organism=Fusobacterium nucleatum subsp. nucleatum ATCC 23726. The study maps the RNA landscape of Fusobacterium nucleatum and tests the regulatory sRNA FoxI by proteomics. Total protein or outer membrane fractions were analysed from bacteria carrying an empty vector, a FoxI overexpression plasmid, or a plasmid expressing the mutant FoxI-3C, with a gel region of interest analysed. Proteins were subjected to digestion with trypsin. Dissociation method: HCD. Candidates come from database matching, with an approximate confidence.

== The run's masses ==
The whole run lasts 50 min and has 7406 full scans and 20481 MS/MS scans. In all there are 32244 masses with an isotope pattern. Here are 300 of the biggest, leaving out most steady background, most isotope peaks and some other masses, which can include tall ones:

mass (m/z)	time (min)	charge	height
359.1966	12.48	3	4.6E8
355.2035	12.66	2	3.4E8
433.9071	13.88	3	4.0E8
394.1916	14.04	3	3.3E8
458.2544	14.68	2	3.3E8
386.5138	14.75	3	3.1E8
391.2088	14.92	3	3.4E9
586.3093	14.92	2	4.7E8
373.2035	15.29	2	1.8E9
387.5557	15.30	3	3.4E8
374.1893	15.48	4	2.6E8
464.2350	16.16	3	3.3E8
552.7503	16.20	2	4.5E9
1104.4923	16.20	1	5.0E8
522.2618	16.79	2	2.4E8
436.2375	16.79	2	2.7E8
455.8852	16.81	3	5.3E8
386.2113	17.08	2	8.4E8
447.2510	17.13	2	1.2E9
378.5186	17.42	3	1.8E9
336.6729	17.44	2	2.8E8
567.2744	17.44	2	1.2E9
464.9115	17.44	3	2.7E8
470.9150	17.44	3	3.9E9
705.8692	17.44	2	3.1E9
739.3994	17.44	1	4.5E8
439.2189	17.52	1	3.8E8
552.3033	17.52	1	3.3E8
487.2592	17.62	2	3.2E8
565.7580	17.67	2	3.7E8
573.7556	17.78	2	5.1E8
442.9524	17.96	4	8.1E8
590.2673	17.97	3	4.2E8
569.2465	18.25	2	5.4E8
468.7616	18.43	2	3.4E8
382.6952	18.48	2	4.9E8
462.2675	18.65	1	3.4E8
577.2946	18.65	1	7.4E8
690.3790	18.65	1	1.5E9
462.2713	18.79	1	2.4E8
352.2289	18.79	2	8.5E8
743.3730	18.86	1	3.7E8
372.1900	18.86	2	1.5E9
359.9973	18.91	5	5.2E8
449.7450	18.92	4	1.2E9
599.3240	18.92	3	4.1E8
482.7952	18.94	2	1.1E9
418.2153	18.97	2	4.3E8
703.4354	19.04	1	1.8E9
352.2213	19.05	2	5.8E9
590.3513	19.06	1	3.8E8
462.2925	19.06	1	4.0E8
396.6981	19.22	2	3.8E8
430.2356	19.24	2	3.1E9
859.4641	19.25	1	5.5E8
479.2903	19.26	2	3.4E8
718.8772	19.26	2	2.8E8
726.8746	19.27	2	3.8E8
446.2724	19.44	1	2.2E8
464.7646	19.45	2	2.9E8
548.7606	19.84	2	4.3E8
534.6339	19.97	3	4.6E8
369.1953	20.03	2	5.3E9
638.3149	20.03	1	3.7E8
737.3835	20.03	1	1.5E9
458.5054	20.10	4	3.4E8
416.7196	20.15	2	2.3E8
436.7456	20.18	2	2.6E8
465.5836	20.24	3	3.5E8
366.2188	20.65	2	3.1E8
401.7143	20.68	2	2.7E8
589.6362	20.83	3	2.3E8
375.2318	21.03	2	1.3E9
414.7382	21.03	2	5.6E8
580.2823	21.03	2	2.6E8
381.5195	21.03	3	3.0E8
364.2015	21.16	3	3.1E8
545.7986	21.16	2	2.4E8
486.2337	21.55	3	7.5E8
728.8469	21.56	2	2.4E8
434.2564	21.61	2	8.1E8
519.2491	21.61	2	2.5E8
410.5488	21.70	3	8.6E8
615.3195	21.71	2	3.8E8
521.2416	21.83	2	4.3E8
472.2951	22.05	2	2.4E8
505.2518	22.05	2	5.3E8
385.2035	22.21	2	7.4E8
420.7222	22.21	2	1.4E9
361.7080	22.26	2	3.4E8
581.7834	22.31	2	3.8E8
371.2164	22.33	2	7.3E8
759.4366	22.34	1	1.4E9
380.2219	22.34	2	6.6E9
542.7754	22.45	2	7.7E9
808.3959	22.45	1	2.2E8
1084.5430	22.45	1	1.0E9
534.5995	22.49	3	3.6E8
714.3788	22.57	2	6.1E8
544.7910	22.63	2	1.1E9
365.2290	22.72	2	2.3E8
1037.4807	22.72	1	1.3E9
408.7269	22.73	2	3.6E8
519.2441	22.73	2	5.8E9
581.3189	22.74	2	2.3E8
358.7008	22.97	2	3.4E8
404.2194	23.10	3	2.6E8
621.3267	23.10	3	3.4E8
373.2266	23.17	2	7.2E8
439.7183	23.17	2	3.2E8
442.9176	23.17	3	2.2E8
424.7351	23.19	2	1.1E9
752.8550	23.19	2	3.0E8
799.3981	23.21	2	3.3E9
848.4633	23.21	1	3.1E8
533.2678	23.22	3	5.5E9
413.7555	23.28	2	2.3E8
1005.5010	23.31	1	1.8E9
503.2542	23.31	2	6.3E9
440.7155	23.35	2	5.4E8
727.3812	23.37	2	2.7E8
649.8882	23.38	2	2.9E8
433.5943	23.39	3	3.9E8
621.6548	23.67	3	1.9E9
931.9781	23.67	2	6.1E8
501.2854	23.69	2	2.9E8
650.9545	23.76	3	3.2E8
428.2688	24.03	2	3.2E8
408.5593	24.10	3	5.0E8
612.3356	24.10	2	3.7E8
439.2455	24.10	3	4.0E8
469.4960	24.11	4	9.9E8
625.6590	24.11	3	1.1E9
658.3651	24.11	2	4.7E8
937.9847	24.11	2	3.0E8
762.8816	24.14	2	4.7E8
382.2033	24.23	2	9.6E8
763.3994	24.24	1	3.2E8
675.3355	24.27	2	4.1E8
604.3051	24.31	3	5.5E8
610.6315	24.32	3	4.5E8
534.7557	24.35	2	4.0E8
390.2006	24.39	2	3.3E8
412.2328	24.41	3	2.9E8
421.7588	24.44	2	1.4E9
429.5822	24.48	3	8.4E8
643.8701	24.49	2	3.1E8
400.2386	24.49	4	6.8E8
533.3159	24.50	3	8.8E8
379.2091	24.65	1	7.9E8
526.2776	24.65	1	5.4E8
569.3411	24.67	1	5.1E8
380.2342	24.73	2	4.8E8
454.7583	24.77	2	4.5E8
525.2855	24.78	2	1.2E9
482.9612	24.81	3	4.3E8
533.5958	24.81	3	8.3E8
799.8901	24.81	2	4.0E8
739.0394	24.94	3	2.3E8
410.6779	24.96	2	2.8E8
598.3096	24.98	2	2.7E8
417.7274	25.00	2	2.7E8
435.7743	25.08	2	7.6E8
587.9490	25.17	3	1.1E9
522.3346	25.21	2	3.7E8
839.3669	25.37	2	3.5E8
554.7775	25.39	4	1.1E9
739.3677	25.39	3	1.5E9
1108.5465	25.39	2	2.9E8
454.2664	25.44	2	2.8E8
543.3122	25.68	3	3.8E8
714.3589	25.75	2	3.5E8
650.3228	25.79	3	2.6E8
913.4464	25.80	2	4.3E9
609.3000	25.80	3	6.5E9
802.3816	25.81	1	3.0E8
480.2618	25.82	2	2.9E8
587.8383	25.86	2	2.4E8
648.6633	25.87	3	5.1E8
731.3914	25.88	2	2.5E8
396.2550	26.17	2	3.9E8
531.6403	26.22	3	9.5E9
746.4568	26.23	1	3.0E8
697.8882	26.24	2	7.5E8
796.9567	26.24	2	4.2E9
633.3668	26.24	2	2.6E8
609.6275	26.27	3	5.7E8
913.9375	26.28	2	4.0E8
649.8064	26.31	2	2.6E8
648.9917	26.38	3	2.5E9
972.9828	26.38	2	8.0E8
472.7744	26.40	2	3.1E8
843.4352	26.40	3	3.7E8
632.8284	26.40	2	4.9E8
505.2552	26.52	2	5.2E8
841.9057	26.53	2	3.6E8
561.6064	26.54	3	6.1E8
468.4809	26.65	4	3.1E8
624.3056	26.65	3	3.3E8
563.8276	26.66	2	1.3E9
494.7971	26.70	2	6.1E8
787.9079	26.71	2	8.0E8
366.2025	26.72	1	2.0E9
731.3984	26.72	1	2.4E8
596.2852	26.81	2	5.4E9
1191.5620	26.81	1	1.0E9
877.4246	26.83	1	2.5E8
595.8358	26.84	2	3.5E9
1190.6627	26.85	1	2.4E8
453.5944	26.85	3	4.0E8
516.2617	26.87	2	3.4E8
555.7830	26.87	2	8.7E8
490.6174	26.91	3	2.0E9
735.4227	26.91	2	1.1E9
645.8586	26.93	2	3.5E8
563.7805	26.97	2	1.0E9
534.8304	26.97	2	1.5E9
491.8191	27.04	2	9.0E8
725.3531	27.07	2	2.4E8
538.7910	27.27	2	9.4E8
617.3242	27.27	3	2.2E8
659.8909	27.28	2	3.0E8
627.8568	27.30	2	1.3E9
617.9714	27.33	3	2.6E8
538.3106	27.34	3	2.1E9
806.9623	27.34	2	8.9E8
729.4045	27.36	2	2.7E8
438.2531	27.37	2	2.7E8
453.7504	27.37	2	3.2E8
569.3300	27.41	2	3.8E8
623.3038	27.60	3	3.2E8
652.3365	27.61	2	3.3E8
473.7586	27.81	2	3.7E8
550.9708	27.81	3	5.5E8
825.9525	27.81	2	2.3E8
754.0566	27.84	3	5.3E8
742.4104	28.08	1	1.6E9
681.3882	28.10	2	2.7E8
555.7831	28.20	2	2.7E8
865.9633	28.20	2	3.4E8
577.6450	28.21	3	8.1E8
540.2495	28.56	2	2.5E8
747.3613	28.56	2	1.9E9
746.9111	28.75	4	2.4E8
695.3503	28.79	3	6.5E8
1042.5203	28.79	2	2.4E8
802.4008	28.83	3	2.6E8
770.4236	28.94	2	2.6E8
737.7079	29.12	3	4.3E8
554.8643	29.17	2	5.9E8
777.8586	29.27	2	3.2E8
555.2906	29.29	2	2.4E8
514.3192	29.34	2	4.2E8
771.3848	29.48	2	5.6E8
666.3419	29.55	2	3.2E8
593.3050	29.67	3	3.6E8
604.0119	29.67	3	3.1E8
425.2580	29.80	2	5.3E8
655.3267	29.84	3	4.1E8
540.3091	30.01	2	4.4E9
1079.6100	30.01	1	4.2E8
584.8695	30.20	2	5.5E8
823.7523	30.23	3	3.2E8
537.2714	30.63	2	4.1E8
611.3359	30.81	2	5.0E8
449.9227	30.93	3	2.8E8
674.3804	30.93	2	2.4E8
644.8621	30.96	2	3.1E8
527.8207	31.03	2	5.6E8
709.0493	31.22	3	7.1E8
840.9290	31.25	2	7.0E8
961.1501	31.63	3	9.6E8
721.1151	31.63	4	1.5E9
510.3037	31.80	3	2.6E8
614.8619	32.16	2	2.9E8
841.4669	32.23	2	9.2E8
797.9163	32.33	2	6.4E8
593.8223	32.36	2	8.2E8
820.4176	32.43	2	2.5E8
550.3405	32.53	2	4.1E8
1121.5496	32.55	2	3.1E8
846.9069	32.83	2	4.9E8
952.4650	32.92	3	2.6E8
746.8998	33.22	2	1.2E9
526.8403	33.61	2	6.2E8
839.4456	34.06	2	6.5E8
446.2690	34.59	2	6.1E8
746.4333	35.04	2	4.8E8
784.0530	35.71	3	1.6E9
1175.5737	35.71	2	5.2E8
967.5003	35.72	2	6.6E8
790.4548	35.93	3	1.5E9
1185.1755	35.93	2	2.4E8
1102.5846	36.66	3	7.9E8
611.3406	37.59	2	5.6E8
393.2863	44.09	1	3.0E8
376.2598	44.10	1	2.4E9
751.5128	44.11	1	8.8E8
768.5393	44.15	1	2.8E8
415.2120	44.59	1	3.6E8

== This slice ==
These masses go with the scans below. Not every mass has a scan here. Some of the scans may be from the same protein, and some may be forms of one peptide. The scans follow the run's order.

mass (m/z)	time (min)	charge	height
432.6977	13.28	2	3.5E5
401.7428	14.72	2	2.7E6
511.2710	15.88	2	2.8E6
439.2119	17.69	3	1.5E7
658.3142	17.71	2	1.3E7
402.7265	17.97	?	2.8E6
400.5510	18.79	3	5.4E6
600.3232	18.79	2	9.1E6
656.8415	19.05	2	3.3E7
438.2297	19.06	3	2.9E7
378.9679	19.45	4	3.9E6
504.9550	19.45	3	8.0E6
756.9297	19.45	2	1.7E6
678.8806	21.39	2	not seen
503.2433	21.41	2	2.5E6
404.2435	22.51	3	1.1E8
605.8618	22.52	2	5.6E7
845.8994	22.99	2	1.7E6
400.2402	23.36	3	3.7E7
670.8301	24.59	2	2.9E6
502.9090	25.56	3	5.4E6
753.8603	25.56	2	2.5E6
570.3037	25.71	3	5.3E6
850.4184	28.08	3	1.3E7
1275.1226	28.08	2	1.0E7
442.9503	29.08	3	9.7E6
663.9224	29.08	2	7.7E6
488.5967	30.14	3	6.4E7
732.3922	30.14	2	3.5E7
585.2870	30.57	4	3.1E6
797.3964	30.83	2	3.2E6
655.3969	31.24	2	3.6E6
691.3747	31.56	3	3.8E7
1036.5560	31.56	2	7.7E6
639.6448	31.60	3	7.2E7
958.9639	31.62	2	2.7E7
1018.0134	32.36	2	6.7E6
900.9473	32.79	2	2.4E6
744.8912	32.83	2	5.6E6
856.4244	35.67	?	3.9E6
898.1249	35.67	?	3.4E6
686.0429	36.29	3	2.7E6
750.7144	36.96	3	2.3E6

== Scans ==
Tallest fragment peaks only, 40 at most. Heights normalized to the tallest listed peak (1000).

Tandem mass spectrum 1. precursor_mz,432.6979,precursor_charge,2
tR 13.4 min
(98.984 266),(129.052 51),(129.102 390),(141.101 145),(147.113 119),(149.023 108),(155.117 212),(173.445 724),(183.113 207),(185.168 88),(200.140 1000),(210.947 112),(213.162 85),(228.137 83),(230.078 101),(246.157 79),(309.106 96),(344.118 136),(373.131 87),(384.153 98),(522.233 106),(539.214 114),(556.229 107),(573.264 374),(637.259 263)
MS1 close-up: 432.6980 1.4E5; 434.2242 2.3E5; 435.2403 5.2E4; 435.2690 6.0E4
Ion assignments: 147.113 y1 +K, 522.233 y4 +NNM[Oxidation], 637.259 y5 +D, 228.137 b2 +NI, 129.102 y1-18, 573.264 y5-64, 200.140 a2, 344.118 int(DNN)
Potential peptides:
#1 NIDNNM[Oxidation]K | 95%

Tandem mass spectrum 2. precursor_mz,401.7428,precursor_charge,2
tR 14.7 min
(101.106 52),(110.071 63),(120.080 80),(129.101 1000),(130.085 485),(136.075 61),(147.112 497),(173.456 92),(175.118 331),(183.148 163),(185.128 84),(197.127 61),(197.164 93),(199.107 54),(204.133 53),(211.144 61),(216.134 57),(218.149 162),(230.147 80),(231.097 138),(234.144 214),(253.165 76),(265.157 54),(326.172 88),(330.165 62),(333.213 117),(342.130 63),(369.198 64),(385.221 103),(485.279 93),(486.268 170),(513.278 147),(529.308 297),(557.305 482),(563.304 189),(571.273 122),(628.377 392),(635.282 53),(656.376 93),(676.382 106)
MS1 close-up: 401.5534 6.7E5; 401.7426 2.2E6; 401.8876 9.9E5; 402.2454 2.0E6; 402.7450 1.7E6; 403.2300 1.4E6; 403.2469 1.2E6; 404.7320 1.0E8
Ion assignments: 147.112 y1 +K, 385.221 b3 +LRD, 486.268 b4 +T, 557.305 b5 +A, 656.376 b6 +V, 129.101 y1-18, 130.085 y1-17, 253.165 b2-17, 529.308 a5, 628.377 a6, 101.106 K immonium
Potential peptides:
#1 LRDTAVK | 60%

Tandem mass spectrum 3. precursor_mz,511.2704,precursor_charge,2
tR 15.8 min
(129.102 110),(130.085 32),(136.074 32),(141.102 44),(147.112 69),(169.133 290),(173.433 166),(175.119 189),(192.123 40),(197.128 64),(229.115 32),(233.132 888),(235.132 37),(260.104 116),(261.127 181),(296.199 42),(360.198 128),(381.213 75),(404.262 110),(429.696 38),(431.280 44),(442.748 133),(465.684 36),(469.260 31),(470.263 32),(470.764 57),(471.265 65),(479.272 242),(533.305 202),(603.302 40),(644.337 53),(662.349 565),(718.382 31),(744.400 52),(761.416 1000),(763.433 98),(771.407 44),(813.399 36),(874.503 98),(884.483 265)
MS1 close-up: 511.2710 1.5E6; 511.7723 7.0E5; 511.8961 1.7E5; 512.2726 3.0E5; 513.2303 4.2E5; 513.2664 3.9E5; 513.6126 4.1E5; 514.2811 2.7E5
Ion assignments: 175.119 y1 +R, 404.262 y3 +TK, 533.305 y4 +E, 662.349 y5 +E, 761.416 y6 +V, 381.213 y6^2, 874.503 y7 +I, 261.127 b2 +M[Oxidation]I, 360.198 b3 +V, 644.337 y5-18, 197.128 b2-64, 296.199 b3-64, 233.132 a2, 479.272 precursor-64^2
Potential peptides:
#1 M[Oxidation]IVEETKR | 99%

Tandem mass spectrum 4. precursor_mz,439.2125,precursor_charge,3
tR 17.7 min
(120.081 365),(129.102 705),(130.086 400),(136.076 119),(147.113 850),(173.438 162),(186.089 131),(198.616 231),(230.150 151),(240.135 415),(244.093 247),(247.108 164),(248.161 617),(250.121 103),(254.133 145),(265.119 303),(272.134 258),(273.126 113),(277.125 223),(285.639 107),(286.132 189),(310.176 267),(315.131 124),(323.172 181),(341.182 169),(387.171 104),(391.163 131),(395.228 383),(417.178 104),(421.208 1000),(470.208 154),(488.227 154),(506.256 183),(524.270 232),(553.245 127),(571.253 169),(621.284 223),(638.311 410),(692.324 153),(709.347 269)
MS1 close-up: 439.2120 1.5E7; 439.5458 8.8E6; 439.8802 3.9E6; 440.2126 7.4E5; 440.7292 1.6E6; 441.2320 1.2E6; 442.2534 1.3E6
Ion assignments: 147.113 y1 +K, 248.161 y2 +T, 395.228 y3 +F, 524.270 y4 +E, 638.311 y5 +N, 709.347 y6 +A, 129.102 y1-18, 130.086 y1-17, 506.256 y4-18, 621.284 y5-17, 692.324 y6-17, 240.135 b2-18, 341.182 b3-64, 387.171 b3-18, 230.150 a2, 186.089 int(AN), 244.093 int(NE), 315.131 int(ANE), 391.163 int(NEF), 120.081 F immonium
Potential peptides:
#1 EKM[Oxidation]TTANEFTK | 99%

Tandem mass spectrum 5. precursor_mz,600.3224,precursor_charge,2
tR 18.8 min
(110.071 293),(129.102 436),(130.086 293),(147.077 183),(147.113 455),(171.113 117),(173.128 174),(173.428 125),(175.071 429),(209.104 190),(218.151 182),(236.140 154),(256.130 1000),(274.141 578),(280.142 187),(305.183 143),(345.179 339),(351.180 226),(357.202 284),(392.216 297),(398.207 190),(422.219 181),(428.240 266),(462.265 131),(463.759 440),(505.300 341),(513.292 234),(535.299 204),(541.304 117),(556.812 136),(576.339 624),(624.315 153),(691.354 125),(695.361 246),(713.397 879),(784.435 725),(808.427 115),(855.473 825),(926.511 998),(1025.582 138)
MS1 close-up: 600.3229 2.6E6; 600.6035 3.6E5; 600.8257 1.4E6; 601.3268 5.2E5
Ion assignments: 147.113 y1 +K, 218.151 y2 +A, 305.183 y3 +S, 392.216 y4 +S, 505.300 y5 +L, 576.339 y6 +A, 713.397 y7 +H, 357.202 y7^2, 784.435 y8 +A, 855.473 y9 +A, 428.240 y9^2, 926.511 y10 +A, 463.759 y10^2, 1025.582 y11 +V, 513.292 y11^2, 556.812 y12^2 +S, 175.071 b2 +SS, 274.141 b3 +V, 345.179 b4 +A, 624.315 b7 +AAH, 129.102 y1-18, 130.086 y1-17, 256.130 b3-18, 398.207 b5-18, 147.077 a2, 171.113 int(VA), 209.104 int(AH), 280.142 int(AAH), 351.180 int(AAAH), 110.071 H immonium
Potential peptides:
#1 SSVAAAHALSSAK | 99%

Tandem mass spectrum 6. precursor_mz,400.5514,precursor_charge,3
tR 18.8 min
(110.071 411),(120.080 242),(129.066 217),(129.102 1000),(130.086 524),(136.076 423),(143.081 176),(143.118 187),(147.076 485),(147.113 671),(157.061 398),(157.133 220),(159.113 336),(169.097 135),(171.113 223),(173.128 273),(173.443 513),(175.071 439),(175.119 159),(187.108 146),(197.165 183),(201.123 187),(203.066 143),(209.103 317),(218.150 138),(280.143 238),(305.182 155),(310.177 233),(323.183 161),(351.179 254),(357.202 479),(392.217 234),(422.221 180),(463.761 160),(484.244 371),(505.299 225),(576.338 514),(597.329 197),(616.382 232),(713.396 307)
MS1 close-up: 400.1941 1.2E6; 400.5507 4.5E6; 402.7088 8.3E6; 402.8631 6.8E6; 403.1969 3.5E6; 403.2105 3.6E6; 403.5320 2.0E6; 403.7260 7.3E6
Same neutral mass as scan 5, at another charge and at about the same time. Shared peaks include scan 5's y2, y3, y4, y5, y6, y7, y7^2 and y10^2.
Ion assignments: 147.113 y1 +K, 218.150 y2 +A, 305.182 y3 +S, 392.217 y4 +S, 505.299 y5 +L, 576.338 y6 +A, 713.396 y7 +H, 357.202 y7^2, 463.761 y10^2 +AAA, 175.071 b2 +SS, 129.102 y1-18, 130.086 y1-17, 201.123 y2-17, 157.061 b2-18, 147.076 a2, 143.081 int(AA), 143.118 int(VA-28), 159.113 int(SV-28), 169.097 int(SV-18), 171.113 int(VA), 187.108 int(SV), 209.103 int(AH), 280.143 int(AAH), 351.179 int(AAAH), 110.071 H immonium
Potential peptides:
#1 SSVAAAHALSSAK | 99%

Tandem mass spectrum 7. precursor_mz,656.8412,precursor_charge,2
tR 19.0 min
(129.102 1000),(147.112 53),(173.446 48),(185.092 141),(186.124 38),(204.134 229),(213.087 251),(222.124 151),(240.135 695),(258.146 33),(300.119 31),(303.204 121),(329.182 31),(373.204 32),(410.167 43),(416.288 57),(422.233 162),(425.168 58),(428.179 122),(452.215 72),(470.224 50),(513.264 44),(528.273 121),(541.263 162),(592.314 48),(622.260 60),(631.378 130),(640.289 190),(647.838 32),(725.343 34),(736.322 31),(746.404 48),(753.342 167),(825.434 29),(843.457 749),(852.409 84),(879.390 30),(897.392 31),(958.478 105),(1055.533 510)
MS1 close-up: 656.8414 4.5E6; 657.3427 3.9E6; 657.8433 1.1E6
Ion assignments: 147.112 y1 +K, 204.134 y2 +G, 303.204 y3 +V, 416.288 y4 +I, 631.378 y6 +SQ, 746.404 y7 +D, 843.457 y8 +P, 422.233 y8^2, 958.478 y9 +D, 1055.533 y10 +P, 528.273 y10^2, 592.314 y11^2 +K, 258.146 b2 +EK, 470.224 b4 +PD, 897.392 b8, 129.102 y1-18, 186.124 y2-18, 825.434 y8-18, 240.135 b2-18, 452.215 b4-18, 879.390 b8-18, 647.838 precursor-18^2, 185.092 int(PD-28), 213.087 int(PD), 300.119 int(PDS), 329.182 int(SQI), 425.168 int(PDPD), 428.179 int(PDSQ), 541.263 int(PDSQI)
Potential peptides:
#1 EKPDPDSQIVGK | 99%

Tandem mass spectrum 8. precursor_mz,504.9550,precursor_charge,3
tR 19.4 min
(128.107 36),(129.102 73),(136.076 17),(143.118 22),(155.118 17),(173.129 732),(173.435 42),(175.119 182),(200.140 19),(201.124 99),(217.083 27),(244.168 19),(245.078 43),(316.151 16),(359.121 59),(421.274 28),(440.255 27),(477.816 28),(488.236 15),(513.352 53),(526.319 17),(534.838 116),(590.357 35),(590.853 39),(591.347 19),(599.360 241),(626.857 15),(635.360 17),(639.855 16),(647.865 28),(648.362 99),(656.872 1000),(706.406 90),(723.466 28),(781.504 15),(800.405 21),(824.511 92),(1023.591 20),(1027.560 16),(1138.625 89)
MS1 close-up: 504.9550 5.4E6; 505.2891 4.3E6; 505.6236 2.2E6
Ion assignments: 175.119 y1 +R, 513.352 y4 +PIK, 421.274 y7^2 +TAR, 477.816 y8^2 +I, 534.838 y9^2 +N, 599.360 y10^2 +E, 656.872 y11^2 +D, 706.406 y12^2 +V, 201.124 b2 +TV, 316.151 b3 +D, 200.140 y3-17^2, 723.466 y6-17, 824.511 y7-17, 526.319 y9-17^2, 590.357 y10-18^2, 647.865 y11-18^2, 648.362 y11-17^2, 173.129 a2, 217.083 int(DE-28), 245.078 int(DE), 359.121 int(DEN), 590.853 y10-18^2+i
Potential peptides:
#1 TVDENITARPIKR | 99%

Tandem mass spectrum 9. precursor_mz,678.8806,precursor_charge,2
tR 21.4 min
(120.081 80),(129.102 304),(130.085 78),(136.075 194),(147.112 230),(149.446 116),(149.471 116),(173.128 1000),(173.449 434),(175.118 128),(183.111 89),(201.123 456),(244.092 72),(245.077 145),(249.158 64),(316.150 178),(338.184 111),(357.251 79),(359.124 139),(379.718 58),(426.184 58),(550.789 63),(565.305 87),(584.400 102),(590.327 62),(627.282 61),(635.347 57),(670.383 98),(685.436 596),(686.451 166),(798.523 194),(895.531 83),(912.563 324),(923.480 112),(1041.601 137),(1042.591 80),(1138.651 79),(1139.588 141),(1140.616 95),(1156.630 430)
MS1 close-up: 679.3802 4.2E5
Compared with scan 8, this peptide measures about 156.10 Da lighter. Shared peaks include scan 8's b2 and b3. Shifted by that mass: that scan's y4 to 357.251 (y3 here).
Ion assignments: 147.112 y1 +K, 357.251 y3 +PI, 685.436 y6 +TAR, 798.523 y7 +I, 912.563 y8 +N, 1041.601 y9 +E, 1156.630 y10 +D, 201.123 b2 +TV, 316.150 b3 +D, 129.102 y1-18, 130.085 y1-17, 895.531 y8-17, 183.111 b2-18, 173.128 a2, 244.092 int(EN), 245.077 int(DE)
Potential peptides:
#1 TVDENITARPIK | 98%

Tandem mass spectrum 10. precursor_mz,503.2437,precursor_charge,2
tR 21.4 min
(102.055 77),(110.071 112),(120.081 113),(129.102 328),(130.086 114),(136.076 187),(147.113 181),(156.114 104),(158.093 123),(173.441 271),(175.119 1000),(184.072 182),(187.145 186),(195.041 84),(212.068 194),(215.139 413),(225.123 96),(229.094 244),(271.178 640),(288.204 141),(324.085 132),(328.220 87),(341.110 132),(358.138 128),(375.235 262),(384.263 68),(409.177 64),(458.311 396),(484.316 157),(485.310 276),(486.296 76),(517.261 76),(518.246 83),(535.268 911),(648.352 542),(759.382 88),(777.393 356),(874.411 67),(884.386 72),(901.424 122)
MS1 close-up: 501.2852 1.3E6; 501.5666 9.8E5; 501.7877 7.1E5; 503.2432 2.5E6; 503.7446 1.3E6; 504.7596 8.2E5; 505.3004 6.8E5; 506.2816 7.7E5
Ion assignments: 175.119 y1 +R, 288.204 y2 +I, 375.235 y3 +S, 535.268 y4 +C[Carbamidomethyl], 648.352 y5 +I, 777.393 y6 +E, 229.094 b2 +NN, 358.138 b3 +E, 158.093 y1-17, 271.178 y2-17, 517.261 y4-18, 518.246 y4-17, 759.382 y6-18, 874.411 y7-17, 212.068 b2-17, 341.110 b3-17, 102.055 E immonium
Potential peptides:
#1 NNEIC[Carbamidomethyl]SIR | 99%

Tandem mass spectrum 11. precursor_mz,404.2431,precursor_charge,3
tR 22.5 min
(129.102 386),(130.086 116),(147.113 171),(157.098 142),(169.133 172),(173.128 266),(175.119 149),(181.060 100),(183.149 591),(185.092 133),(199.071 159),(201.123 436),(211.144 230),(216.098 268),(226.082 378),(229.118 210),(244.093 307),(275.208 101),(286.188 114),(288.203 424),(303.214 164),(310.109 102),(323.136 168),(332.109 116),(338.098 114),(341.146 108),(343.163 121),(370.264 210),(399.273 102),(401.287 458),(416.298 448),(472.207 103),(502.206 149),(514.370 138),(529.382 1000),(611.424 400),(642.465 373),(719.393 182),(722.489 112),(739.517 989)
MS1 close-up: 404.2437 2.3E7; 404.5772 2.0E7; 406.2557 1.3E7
Ion assignments: 147.113 y1 +K, 303.214 y2 +R, 416.298 y3 +I, 529.382 y4 +I, 642.465 y5 +I, 739.517 y6 +P, 370.264 y6^2, 229.118 b2 +VE, 343.163 b3 +N, 472.207 b4 +E, 129.102 y1-18, 130.086 y1-17, 286.188 y2-17, 399.273 y3-17, 722.489 y6-17, 201.123 a2, 183.149 int(PI-28), 211.144 int(PI), 216.098 int(EN-28), 226.082 int(EN-18), 244.093 int(EN), 323.136 int(NEP-18), 341.146 int(NEP)
Potential peptides:
#1 VENEPIIIRK | 99%

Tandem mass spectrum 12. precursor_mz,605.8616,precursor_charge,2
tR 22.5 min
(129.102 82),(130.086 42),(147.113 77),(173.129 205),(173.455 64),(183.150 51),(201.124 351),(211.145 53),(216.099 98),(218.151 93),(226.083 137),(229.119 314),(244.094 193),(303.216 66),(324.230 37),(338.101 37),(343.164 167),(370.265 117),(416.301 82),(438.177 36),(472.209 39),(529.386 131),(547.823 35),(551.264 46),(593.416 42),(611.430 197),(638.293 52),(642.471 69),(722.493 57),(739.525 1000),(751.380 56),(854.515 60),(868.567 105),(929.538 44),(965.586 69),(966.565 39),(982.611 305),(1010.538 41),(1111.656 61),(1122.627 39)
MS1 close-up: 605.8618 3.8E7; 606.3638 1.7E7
Same neutral mass as scan 11, at another charge and at about the same time. Shared peaks include that scan's b4, y1, y2, y3, y4, y5, y6 and y6^2.
Ion assignments: 147.113 y1 +K, 303.216 y2 +R, 416.301 y3 +I, 529.386 y4 +I, 642.471 y5 +I, 739.525 y6 +P, 370.265 y6^2, 868.567 y7 +E, 982.611 y8 +N, 1111.656 y9 +E, 229.119 b2 +VE, 343.164 b3 +N, 472.209 b4 +E, 129.102 y1-18, 130.086 y1-17, 722.493 y6-17, 965.586 y8-17, 547.823 y9-17^2, 201.124 a2, 183.150 int(PI-28), 211.145 int(PI), 216.099 int(EN-28), 226.083 int(EN-18), 244.094 int(EN), 324.230 int(PII), 593.416 int(PIIIR)
Potential peptides:
#1 VENEPIIIRK | 99%

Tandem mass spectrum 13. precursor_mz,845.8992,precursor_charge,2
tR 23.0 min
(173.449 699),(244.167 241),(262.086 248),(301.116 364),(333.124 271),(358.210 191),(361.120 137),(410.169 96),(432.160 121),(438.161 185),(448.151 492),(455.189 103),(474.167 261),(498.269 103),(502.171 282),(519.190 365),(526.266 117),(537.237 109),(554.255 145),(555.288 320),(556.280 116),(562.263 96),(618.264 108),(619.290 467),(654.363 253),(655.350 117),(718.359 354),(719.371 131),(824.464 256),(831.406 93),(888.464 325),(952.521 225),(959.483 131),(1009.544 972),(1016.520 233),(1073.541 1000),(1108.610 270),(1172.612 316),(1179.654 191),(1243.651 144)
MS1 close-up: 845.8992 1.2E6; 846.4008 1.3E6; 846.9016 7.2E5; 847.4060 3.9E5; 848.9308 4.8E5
Ion assignments: 244.167 y2 +PK, 358.210 y3 +N, 562.263 y5 +GM[Oxidation], 619.290 y6 +G, 718.359 y7 +V, 888.464 y9 +GI, 1016.520 y11 +GA, 1073.541 y12 +G, 1172.612 y13 +V, 1243.651 y14 +A, 301.116 b3 +DAN, 448.151 b4 +M[Oxidation], 519.190 b5 +A, 618.264 b6 +V, 498.269 y5-64, 555.288 y6-64, 654.363 y7-64, 824.464 y9-64, 952.521 y11-64, 1009.544 y12-64, 1108.610 y13-64, 1179.654 y14-64, 455.189 b5-64, 262.086 int(NM[Oxidation]), 333.124 int(ANM[Oxidation])
Potential peptides:
#1 DANM[Oxidation]AVGGAGIVGGM[Oxidation]NPK | 99%

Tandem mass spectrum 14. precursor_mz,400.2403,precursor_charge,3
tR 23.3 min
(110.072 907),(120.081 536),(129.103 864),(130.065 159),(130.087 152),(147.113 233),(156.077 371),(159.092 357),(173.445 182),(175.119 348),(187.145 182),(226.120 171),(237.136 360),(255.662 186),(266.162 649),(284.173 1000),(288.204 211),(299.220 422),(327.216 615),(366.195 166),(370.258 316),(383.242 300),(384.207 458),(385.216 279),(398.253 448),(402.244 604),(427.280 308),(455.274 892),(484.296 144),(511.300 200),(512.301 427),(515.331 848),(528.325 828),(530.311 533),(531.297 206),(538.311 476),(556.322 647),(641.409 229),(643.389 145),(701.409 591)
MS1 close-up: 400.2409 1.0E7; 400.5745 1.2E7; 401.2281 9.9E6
Ion assignments: 147.113 y1 +K, 284.173 y2 +H, 383.242 y3 +V, 530.311 y4 +F, 643.389 y5 +I, 327.216 b3 +RGI, 398.253 b4 +A, 455.274 b5 +G, 556.322 b6 +T, 129.103 y1-18, 130.087 y1-17, 266.162 y2-18, 512.301 y4-18, 484.296 y9-18^2, 538.311 b6-18, 299.220 a3, 370.258 a4, 427.280 a5, 528.325 a6, 237.136 int(VH), 384.207 int(FVH), 110.072 H immonium, 120.081 F immonium
Potential peptides:
#1 RGIAGTIFVHK | 99%

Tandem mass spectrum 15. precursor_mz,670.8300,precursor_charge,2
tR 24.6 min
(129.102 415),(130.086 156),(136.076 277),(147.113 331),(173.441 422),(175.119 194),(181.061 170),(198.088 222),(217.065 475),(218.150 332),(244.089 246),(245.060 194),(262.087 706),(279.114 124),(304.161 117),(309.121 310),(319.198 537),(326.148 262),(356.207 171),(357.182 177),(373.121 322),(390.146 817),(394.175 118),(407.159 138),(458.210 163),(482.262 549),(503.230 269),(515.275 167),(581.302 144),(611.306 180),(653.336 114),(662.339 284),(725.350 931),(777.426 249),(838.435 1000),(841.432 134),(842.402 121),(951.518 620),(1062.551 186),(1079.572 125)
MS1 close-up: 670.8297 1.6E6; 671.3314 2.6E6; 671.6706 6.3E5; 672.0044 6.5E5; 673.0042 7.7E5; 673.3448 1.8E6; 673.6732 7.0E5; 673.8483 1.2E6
Ion assignments: 147.113 y1 +K, 218.150 y2 +A, 319.198 y3 +T, 482.262 y4 +Y, 611.306 y5 +E, 725.350 y6 +N, 838.435 y7 +I, 951.518 y8 +L, 1079.572 y9 +Q, 262.087 b2 +M[Oxidation]N, 390.146 b3 +Q, 503.230 b4 +L, 129.102 y1-18, 130.086 y1-17, 1062.551 y9-17, 198.088 b2-64, 245.060 b2-17, 326.148 b3-64, 373.121 b3-17, 407.159 int(NEY), 136.076 Y immonium
Potential peptides:
#1 M[Oxidation]NQLINEYTAK | 99%

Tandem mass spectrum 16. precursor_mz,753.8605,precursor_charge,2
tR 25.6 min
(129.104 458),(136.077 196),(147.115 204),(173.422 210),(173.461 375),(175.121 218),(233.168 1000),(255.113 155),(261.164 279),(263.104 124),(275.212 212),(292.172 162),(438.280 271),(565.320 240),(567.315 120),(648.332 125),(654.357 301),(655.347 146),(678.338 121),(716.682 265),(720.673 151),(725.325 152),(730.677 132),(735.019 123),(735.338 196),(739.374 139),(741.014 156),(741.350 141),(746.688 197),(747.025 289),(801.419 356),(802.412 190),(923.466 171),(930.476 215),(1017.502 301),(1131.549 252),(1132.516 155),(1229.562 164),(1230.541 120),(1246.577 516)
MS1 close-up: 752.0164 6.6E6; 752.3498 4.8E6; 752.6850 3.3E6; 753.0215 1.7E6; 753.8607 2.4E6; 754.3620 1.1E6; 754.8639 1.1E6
Ion assignments: 147.115 y1 +K, 275.212 y2 +K, 438.280 y3 +Y, 654.357 y5 +SE, 801.419 y6 +F, 930.476 y7 +E, 1017.502 y8 +S, 1131.549 y9 +N, 1246.577 y10 +D, 261.164 b2 +LF, 129.104 y1-18, 1229.562 y10-17, 233.168 a2, 263.104 int(FD), 292.172 int(YK), 136.077 Y immonium
Potential peptides:
#1 LFDNSEFSEYKK | 99%

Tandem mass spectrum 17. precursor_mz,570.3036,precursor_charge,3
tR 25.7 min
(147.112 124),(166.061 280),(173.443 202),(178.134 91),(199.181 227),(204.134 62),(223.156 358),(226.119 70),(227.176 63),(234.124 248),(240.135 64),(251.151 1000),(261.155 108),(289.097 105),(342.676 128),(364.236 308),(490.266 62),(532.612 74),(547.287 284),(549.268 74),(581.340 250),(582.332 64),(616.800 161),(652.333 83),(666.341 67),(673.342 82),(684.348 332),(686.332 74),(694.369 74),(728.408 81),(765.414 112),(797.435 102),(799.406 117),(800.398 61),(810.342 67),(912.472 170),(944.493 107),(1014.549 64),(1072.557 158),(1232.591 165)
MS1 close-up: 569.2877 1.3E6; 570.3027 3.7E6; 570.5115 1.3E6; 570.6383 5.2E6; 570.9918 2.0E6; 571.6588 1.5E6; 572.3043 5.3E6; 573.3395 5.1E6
Ion assignments: 147.112 y1 +K, 261.155 y2 +N, 490.266 y4 +TQ, 547.287 y5 +G, 684.348 y6 +H, 342.676 y6^2, 797.435 y7 +L, 944.493 y8 +F, 1072.557 y10 +GA, 1232.591 y11 +C[Carbamidomethyl], 616.800 y11^2, 673.342 y12^2 +I, 532.612 y14^3 +HI, 251.151 b2 +LH, 364.236 b3 +I, 694.369 b6 +IC[Carbamidomethyl]G, 765.414 b7 +A, 912.472 b8 +F, 666.341 y6-18, 223.156 a2, 199.181 int(II-28), 227.176 int(II), 289.097 int(C[Carbamidomethyl]GA)
Potential peptides:
#1 LHIIC[Carbamidomethyl]GAFLHGTQNK | 99%

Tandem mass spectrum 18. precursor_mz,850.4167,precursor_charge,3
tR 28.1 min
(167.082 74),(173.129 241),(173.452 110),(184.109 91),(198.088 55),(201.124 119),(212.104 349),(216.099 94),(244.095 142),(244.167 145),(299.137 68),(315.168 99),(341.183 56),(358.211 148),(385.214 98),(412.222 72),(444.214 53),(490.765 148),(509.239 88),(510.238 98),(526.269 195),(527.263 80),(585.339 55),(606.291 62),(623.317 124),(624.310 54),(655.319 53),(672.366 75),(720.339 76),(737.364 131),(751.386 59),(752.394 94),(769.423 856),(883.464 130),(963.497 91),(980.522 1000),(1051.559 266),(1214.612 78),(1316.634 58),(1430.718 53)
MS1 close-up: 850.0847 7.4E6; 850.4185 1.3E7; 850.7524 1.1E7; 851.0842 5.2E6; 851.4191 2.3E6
Ion assignments: 244.167 y2 +PK, 358.211 y3 +N, 585.339 y5 +NI, 672.366 y6 +S, 769.423 y7 +P, 385.214 y7^2, 883.464 y8 +N, 980.522 y9 +P, 490.765 y9^2, 1051.559 y10 +A, 1214.612 y11 +Y, 201.124 b2 +SL, 315.168 b3 +N, 444.214 b4 +E, 341.183 y3-17, 752.394 y7-17, 963.497 y9-17, 1316.634 b13-18, 173.129 a2, 184.109 int(PN-28), 198.088 int(NT-18), 212.104 int(PN), 216.099 int(NT), 244.095 int(NE), 299.137 int(NPS), 412.222 int(PSNI), 526.269 int(PSNIN), 623.317 int(PNPSNI)
Potential peptides:
#1 SLNEGATLM[Oxidation]SVNTYAPNPSNINPK at M+1 | 90%

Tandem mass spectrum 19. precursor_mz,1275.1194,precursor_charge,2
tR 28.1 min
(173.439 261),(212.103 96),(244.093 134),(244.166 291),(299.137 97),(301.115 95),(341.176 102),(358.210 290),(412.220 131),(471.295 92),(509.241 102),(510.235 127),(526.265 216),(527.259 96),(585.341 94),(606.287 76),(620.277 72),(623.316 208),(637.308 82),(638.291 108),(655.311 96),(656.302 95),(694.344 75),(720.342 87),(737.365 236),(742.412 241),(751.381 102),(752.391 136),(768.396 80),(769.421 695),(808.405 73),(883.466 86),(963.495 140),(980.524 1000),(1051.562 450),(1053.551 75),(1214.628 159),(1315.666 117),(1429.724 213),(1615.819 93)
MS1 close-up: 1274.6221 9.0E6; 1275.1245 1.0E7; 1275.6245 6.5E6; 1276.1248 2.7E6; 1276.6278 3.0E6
Ion assignments: 244.166 y2 +PK, 358.210 y3 +N, 471.295 y4 +I, 585.341 y5 +N, 769.421 y7 +PS, 883.466 y8 +N, 980.524 y9 +P, 1051.562 y10 +A, 1214.628 y11 +Y, 1315.666 y12 +T, 1429.724 y13 +N, 1615.819 y15 +SV, 808.405 y15^2, 341.176 y3-17, 752.391 y7-17, 963.495 y9-17, 655.311 b7-18, 768.396 b8-18, 212.103 int(PN), 244.093 int(NE), 299.137 int(NPS), 301.115 int(NEG), 412.220 int(PSNI), 510.235 int(PNPSN), 526.265 int(PSNIN), 623.316 int(PNPSNI)
Potential peptides:
#1 SLNEGATLM[Oxidation]SVNTYAPNPSNINPK at M+1 | 60%
#2 SLDEGATLM[Oxidation]SVNTYAPNPSNINPK | 30%
The fragments do not clearly separate these candidates.

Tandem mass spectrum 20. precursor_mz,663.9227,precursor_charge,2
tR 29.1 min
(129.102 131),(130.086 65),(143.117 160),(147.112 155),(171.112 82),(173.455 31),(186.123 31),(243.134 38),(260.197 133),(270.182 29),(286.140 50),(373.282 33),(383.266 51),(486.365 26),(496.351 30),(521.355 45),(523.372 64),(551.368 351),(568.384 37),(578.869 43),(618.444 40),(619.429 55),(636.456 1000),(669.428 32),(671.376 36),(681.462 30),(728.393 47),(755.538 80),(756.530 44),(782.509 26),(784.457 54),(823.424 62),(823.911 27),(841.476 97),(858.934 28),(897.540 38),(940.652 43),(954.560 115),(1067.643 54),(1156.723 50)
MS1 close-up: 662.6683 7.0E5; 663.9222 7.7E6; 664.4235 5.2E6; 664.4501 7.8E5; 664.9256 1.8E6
Ion assignments: 147.112 y1 +K, 260.197 y2 +I, 373.282 y3 +I, 486.365 y4 +L, 755.538 y7 +GVL, 940.652 y9 +GK, 521.355 y10^2 +T, 1156.723 y11 +D, 578.869 y11^2, 171.112 b2 +AV, 286.140 b3 +D, 728.393 b8, 841.476 b9 +L, 954.560 b10 +L, 1067.643 b11 +I, 129.102 y1-18, 130.086 y1-17, 143.117 a2, 270.182 int(GVL), 383.266 int(GVLL)
Potential peptides:
#1 AVDTGKGVLLIIK | 99%

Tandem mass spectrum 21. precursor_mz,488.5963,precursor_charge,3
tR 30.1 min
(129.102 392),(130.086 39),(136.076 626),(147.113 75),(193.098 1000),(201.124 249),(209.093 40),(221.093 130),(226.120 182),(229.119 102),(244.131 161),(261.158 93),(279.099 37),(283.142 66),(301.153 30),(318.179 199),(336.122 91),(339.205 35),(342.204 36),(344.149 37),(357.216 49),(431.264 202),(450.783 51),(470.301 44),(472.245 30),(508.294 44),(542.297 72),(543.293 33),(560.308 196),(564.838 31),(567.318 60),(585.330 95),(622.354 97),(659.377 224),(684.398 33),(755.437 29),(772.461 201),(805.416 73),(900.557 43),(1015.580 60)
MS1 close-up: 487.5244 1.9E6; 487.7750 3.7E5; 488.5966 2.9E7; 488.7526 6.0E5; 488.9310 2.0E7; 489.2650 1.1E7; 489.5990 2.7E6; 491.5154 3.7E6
Ion assignments: 147.113 y1 +K, 261.158 y2 +N, 318.179 y3 +G, 431.264 y4 +L, 560.308 y5 +E, 659.377 y6 +V, 772.461 y7 +L, 900.557 y8 +K, 450.783 y8^2, 1015.580 y9 +D, 508.294 y9^2, 564.838 y10^2 +L, 622.354 y11^2 +D, 221.093 b2 +GY, 336.122 b3 +D, 805.416 b7, 129.102 y1-18, 130.086 y1-17, 244.131 y2-17, 301.153 y3-17, 542.297 y5-18, 755.437 y7-17, 193.098 a2, 201.124 int(DL-28), 229.119 int(DL), 279.099 int(YD), 342.204 int(LVE), 344.149 int(DLD), 357.216 int(LDK), 470.301 int(LDKL), 472.245 int(DLDK), 136.076 Y immonium
Potential peptides:
#1 GYDLDKLVELGNK | 99%

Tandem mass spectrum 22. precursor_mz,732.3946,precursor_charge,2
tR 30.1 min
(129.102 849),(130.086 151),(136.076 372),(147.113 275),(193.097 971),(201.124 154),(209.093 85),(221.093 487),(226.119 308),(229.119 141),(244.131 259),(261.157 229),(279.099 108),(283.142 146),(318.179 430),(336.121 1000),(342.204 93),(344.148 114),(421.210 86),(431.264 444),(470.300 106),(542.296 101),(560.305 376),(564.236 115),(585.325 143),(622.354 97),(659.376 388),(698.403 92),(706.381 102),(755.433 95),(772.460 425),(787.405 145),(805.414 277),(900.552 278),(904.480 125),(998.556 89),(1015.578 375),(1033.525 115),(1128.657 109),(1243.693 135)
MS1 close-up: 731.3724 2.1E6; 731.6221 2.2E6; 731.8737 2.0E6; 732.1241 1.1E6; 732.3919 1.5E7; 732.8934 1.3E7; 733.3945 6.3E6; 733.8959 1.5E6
The same neutral mass as scan 21, at another charge and at about the same time. Recurring here: scan 21's y3, y4, y5, y6, y7, y8, y9 and y11^2.
Ion assignments: 147.113 y1 +K, 261.157 y2 +N, 318.179 y3 +G, 431.264 y4 +L, 560.305 y5 +E, 659.376 y6 +V, 772.460 y7 +L, 900.552 y8 +K, 1015.578 y9 +D, 1128.657 y10 +L, 1243.693 y11 +D, 622.354 y11^2, 221.093 b2 +GY, 336.121 b3 +D, 564.236 b5 +LD, 805.414 b7 +KL, 904.480 b8 +V, 1033.525 b9 +E, 129.102 y1-18, 130.086 y1-17, 244.131 y2-17, 542.296 y5-18, 755.433 y7-17, 998.556 y9-17, 787.405 b7-18, 193.097 a2, 201.124 int(DL-28), 229.119 int(DL), 279.099 int(YD), 342.204 int(LVE), 344.148 int(DLD), 470.300 int(LDKL), 136.076 Y immonium
Potential peptides:
#1 GYDLDKLVELGNK | 99%

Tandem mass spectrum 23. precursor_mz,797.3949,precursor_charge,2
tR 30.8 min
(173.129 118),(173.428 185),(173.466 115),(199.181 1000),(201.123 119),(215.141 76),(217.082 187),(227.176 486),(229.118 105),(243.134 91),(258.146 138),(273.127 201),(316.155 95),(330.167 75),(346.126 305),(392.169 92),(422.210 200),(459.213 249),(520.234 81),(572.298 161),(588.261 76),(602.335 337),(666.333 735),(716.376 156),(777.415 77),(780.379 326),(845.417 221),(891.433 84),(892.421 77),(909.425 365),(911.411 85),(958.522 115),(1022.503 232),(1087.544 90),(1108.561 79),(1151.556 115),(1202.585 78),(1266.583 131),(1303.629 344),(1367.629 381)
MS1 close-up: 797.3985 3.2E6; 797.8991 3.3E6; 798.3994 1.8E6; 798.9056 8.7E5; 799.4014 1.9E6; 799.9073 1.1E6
Ion assignments: 422.210 y3 +M[Oxidation]QK, 666.333 y5 +PF, 780.379 y6 +N, 909.425 y7 +E, 1022.503 y8 +I, 1151.556 y9 +E, 1266.583 y10 +D, 1367.629 y11 +T, 227.176 b2 +II, 572.298 b5 +TDE, 258.146 y2-17, 602.335 y5-64, 716.376 y6-64, 845.417 y7-64, 1202.585 y10-64, 1303.629 y11-64, 199.181 a2, 215.141 int(IT), 217.082 int(TD), 243.134 int(EI), 330.167 int(ITD), 346.126 int(TDE), 392.169 int(PFM[Oxidation]), 459.213 int(ITDE)
Potential peptides:
#1 IITDEIENPFM[Oxidation]QK | 99%

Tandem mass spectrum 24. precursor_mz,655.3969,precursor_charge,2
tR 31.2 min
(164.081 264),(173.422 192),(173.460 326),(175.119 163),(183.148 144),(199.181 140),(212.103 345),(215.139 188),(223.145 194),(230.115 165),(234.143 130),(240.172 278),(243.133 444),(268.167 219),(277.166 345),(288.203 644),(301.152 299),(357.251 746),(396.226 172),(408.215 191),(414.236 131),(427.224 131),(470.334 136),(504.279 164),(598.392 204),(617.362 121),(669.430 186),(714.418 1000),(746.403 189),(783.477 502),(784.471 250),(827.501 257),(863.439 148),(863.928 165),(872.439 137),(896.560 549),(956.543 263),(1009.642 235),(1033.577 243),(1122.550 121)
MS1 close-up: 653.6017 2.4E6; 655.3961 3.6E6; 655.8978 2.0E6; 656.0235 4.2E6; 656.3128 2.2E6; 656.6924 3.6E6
Ion assignments: 357.251 y3 +PIK, 470.334 y4 +L, 598.392 y6 +GA, 669.430 y7 +A, 783.477 y8 +N, 896.560 y9 +L, 1009.642 y10 +L, 230.115 b3 +GTA, 301.152 b4 +A, 414.236 b5 +L, 212.103 b3-18, 396.226 b5-18, 1033.577 b12-17
Potential peptides:
#1 GTAALLNAGALPIK | 99%

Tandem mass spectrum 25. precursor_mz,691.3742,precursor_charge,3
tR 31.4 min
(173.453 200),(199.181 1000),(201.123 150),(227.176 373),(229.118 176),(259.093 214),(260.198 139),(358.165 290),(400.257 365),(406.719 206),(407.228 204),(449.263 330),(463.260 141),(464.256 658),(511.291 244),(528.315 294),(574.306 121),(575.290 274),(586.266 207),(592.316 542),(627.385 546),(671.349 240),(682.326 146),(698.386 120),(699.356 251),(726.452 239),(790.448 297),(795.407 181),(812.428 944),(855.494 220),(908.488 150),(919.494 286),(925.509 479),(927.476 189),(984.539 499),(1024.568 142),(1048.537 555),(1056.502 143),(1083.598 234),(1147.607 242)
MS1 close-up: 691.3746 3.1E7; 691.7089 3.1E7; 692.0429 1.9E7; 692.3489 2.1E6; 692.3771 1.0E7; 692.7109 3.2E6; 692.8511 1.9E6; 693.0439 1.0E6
Ion assignments: 260.198 y2 +IK, 407.228 y3 +M[Oxidation], 464.256 y4 +G, 592.316 y5 +Q, 790.448 y7 +VV, 919.494 y8 +E, 1048.537 y9 +E, 1147.607 y10 +V, 574.306 y10^2, 227.176 b2 +LI, 698.386 b6, 812.428 b7 +N, 406.719 b7^2, 925.509 b8 +I, 463.260 b8^2, 400.257 y4-64, 528.315 y5-64, 575.290 y5-17, 627.385 y6-64, 726.452 y7-64, 855.494 y8-64, 984.539 y9-64, 795.407 b7-17, 908.488 b8-17, 199.181 a2, 201.123 int(VE-28), 229.118 int(VE), 259.093 int(EE)
Potential peptides:
#1 LINDKNNIVEEVVQGM[Oxidation]IK | 99%

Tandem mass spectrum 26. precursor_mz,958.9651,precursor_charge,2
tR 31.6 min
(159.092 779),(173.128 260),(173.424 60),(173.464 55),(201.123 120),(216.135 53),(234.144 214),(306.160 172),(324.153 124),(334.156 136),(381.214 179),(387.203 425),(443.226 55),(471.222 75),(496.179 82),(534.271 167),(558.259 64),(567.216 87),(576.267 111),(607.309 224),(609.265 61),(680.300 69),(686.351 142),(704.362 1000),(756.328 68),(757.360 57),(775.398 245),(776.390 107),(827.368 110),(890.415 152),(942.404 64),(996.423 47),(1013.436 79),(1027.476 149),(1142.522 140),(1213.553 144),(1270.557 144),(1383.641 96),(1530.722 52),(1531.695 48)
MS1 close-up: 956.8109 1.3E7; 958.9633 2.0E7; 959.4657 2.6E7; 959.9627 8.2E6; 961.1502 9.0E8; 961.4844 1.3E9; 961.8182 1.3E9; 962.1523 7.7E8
Ion assignments: 234.144 y2 +SK, 381.214 y3 +F, 607.309 y5 +PE, 704.362 y6 +P, 775.398 y7 +A, 890.415 y8 +D, 1027.476 y9 +H, 1270.557 y11 +NE, 1383.641 y12 +I, 1530.722 y13 +F, 201.123 b2 +SI, 387.203 b3 +W, 534.271 b4 +F, 1142.522 b9, 1213.553 b10 +A, 216.135 y2-18, 686.351 y6-18, 757.360 y13-17^2, 173.128 a2, 306.160 int(WF-28), 324.153 int(PPE), 334.156 int(WF), 471.222 int(PPEF), 496.179 int(NEHD), 159.092 W immonium
Potential peptides:
#1 SIWFINEHDAPPEFSK | 99%

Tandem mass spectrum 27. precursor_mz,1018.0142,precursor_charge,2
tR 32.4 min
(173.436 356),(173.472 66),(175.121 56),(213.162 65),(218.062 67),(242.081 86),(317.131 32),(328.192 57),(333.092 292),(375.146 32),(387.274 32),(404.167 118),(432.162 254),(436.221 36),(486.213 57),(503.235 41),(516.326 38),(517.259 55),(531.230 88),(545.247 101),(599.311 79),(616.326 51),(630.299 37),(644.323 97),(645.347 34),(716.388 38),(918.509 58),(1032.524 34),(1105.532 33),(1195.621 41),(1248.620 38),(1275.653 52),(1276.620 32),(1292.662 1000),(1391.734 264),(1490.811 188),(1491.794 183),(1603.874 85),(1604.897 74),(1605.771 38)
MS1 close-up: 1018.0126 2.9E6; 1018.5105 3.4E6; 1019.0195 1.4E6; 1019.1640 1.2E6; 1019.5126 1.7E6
Ion assignments: 175.121 y1 +R, 387.274 y3 +VL, 516.326 y4 +E, 645.347 y5 +E, 716.388 y6 +A, 918.509 y8 +TT, 1032.524 y9 +N, 1195.621 y10 +Y, 1292.662 y11 +P, 1391.734 y12 +V, 1490.811 y13 +V, 1603.874 y14 +I, 218.062 b2 +GC[Carbamidomethyl], 333.092 b3 +D, 432.162 b4 +V, 545.247 b5 +I, 644.323 b6 +V, 1275.653 y11-17, 404.167 a4, 213.162 int(VI), 328.192 int(DVI)
Potential peptides:
#1 GC[Carbamidomethyl]DVIVVPYNTTAEEVLR | 99%

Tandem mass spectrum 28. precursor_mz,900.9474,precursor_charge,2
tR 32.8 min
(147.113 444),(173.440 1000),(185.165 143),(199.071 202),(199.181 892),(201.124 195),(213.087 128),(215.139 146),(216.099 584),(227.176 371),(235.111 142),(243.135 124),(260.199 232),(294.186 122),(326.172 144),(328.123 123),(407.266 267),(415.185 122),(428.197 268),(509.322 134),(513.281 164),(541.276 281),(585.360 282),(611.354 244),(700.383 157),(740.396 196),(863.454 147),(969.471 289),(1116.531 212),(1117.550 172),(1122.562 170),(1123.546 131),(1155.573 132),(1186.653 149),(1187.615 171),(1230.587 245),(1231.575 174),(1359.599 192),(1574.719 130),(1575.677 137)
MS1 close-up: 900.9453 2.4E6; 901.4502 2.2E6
Ion assignments: 147.113 y1 +K, 260.199 y2 +I, 407.266 y3 +F, 611.354 y5 +GF, 740.396 y6 +E, 969.471 y8 +ND, 1116.531 y9 +F, 1230.587 y10 +N, 1359.599 y11 +E, 1574.719 y13 +SQ, 227.176 b2 +LI, 199.181 a2
Potential peptides:
#1 LISQENFNDEGFFIK | 99%

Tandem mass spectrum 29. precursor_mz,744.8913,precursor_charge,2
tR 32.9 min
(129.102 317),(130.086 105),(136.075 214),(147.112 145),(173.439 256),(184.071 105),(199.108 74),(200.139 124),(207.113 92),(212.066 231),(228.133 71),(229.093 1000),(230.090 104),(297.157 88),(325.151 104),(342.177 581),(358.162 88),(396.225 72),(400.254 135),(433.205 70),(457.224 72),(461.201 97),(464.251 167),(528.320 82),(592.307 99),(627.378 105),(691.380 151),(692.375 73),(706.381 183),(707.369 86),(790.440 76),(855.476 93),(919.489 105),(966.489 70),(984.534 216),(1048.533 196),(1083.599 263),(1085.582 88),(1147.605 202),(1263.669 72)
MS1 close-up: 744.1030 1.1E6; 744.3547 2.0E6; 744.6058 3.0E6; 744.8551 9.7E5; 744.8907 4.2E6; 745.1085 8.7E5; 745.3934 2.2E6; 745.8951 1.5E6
Against scan 25, the neutral mass is about 583.33 Da lighter. The peaks in common include that scan's y4, y5, y7, y8, y9 and y10. Moved by the same mass: that scan's b7 to 229.093 (b2 here), b8 to 342.177 (b3 here).
Ion assignments: 147.112 y1 +K, 464.251 y4 +GM[Oxidation]I, 592.307 y5 +Q, 691.380 y6 +V, 790.440 y7 +V, 919.489 y8 +E, 1048.533 y9 +E, 1147.605 y10 +V, 229.093 b2 +NN, 342.177 b3 +I, 129.102 y1-18, 130.086 y1-17, 400.254 y4-64, 627.378 y6-64, 984.534 y9-64, 1083.599 y10-64, 212.066 b2-17, 325.151 b3-17, 200.139 int(NI-28), 228.133 int(NI), 358.162 int(VEE)
Potential peptides:
#1 NNIVEEVVQGM[Oxidation]IK | 99%

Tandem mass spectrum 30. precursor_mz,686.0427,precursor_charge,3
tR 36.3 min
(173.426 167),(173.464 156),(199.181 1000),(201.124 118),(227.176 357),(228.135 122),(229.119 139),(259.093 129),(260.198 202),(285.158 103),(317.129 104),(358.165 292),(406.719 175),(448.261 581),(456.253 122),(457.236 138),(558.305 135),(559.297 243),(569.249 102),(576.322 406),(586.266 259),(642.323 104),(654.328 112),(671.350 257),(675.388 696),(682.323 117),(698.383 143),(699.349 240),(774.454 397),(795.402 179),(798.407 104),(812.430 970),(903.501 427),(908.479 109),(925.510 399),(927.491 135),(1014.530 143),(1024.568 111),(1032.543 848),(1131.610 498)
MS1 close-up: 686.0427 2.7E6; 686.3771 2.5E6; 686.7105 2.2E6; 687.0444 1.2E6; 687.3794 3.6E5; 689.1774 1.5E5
Compared with scan 25, the neutral mass is about 15.99 Da lighter. Shared peaks include that scan's b2, b6, b7, b7^2, b8 and y2. Shifted by that mass: scan 25's y4 to 448.261, y5 to 576.322, y7 to 774.454, y8 to 903.501, y9 to 1032.543.
Ion assignments: 260.198 y2 +IK, 448.261 y4 +GM, 576.322 y5 +Q, 675.388 y6 +V, 774.454 y7 +V, 903.501 y8 +E, 1032.543 y9 +E, 1131.610 y10 +V, 227.176 b2 +LI, 456.253 b4 +ND, 698.383 b6 +KN, 812.430 b7 +N, 406.719 b7^2, 925.510 b8 +I, 559.297 y5-17, 1014.530 y9-18, 795.402 b7-17, 908.479 b8-17, 199.181 a2, 201.124 int(VE-28), 228.135 int(IN), 229.119 int(VE), 259.093 int(EE), 285.158 int(VQG), 317.129 int(QGM), 358.165 int(VEE)
Potential peptides:
#1 LINDKNNIVEEVVQGMIK | 99%

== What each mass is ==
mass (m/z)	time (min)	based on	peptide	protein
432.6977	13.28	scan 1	NIDNNM[Oxidation]K	carA
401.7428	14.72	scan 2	LRDTAVK (uncertain)	-
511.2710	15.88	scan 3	M[Oxidation]IVEETKR	arsenite-transporting ATPase (D5REL6)
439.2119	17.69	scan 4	EKM[Oxidation]TTANEFTK	dhaK
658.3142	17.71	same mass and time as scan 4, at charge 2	EKM[Oxidation]TTANEFTK	dhaK
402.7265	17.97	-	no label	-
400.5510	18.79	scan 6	SSVAAAHALSSAK	arsenite-transporting ATPase (D5REL6)
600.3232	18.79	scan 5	SSVAAAHALSSAK	arsenite-transporting ATPase (D5REL6)
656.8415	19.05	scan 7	EKPDPDSQIVGK	SH3b domain-containing protein (D5RC10)
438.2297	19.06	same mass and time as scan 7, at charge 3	EKPDPDSQIVGK	SH3b domain-containing protein (D5RC10)
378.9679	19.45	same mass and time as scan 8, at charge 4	TVDENITARPIKR	Efflux ABC transporter, permease protein (D5RCB3)
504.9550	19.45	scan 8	TVDENITARPIKR	Efflux ABC transporter, permease protein (D5RCB3)
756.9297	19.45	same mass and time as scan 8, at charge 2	TVDENITARPIKR	Efflux ABC transporter, permease protein (D5RCB3)
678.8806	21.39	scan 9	TVDENITARPIK	Efflux ABC transporter, permease protein (D5RCB3)
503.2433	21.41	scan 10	NNEIC[Carbamidomethyl]SIR	arsenite-transporting ATPase (D5REL6)
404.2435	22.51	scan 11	VENEPIIIRK	dhaK
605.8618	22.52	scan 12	VENEPIIIRK	dhaK
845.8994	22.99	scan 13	DANM[Oxidation]AVGGAGIVGGM[Oxidation]NPK	gcdA
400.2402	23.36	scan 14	RGIAGTIFVHK	dhaK
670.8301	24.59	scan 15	M[Oxidation]NQLINEYTAK	gcdA
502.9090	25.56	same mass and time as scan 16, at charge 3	LFDNSEFSEYKK	gcdA
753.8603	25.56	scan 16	LFDNSEFSEYKK	gcdA
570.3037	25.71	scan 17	LHIIC[Carbamidomethyl]GAFLHGTQNK	Glycosyltransferase, group 1 family protein (D5RFG7)
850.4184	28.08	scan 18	SLNEGATLM[Oxidation]SVNTYAPNPSNINPK at M+1	SH3b domain-containing protein (D5RC10)
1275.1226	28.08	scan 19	SLNEGATLM[Oxidation]SVNTYAPNPSNINPK at M+1 (uncertain)	SH3b domain-containing protein (D5RC10), if the peptide is right
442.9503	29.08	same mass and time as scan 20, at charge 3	AVDTGKGVLLIIK	dhaK
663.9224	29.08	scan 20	AVDTGKGVLLIIK	dhaK
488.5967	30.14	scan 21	GYDLDKLVELGNK	dhaK
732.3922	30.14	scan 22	GYDLDKLVELGNK	dhaK
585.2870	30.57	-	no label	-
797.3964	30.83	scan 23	IITDEIENPFM[Oxidation]QK	arsenite-transporting ATPase (D5REL6)
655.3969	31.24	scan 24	GTAALLNAGALPIK	secD
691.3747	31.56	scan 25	LINDKNNIVEEVVQGM[Oxidation]IK	dhaK
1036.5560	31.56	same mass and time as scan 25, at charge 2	LINDKNNIVEEVVQGM[Oxidation]IK	dhaK
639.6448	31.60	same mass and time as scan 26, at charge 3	SIWFINEHDAPPEFSK	Glycosyltransferase, group 1 family protein (D5RFG7)
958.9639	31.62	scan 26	SIWFINEHDAPPEFSK	Glycosyltransferase, group 1 family protein (D5RFG7)
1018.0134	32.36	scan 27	GC[Carbamidomethyl]DVIVVPYNTTAEEVLR	carA
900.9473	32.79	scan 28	LISQENFNDEGFFIK	MORN repeat protein (D5RAH8)
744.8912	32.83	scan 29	NNIVEEVVQGM[Oxidation]IK	dhaK
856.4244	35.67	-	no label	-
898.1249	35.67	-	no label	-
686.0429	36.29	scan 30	LINDKNNIVEEVVQGMIK	dhaK
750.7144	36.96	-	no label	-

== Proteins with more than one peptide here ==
- Scans 1 and 27: 2 peptides of Carbamoyl phosphate synthase small chain (carA, Q8RG87). These scans cover residues 192-209 and 352-358 of its 358 residues.
- Scans 3, 5, 6, 10 and 23: 4 peptides of arsenite-transporting ATPase (HMPREF0397_1651, D5REL6). These scans cover residues 16-28, 204-211, 219-226 and 246-258 of its 396 residues.
- Scans 4, 11, 12, 14, 20, 21, 22, 25, 29 and 30: 7 peptides of phosphoenolpyruvate--glycerone phosphotransferase (dhaK, D5RCT7). These scans cover residues 4-21, 30-39, 92-104, 148-158, 167-179 and 226-236 of its 328 residues.
- Scans 7 and 18: 2 peptides of SH3b domain-containing protein (HMPREF0397_0745, D5RC10). These scans cover residues 80-91 and 153-176 of its 400 residues. Scan 19 may belong here too.
- Scans 8 and 9: 2 peptides of Efflux ABC transporter, permease protein (HMPREF0397_0848, D5RCB3). These scans cover residues 249-261 of its 400 residues.
- Scans 13, 15 and 16: 3 peptides of Glutaconyl-CoA decarboxylase subunit alpha (gcdA, D5RC23). These scans cover residues 209-226, 328-339 and 514-524 of its 584 residues.
- Scans 17 and 26: 2 peptides of Glycosyltransferase, group 1 family protein (HMPREF0397_1952, D5RFG7). These scans cover residues 3-18 and 37-51 of its 403 residues.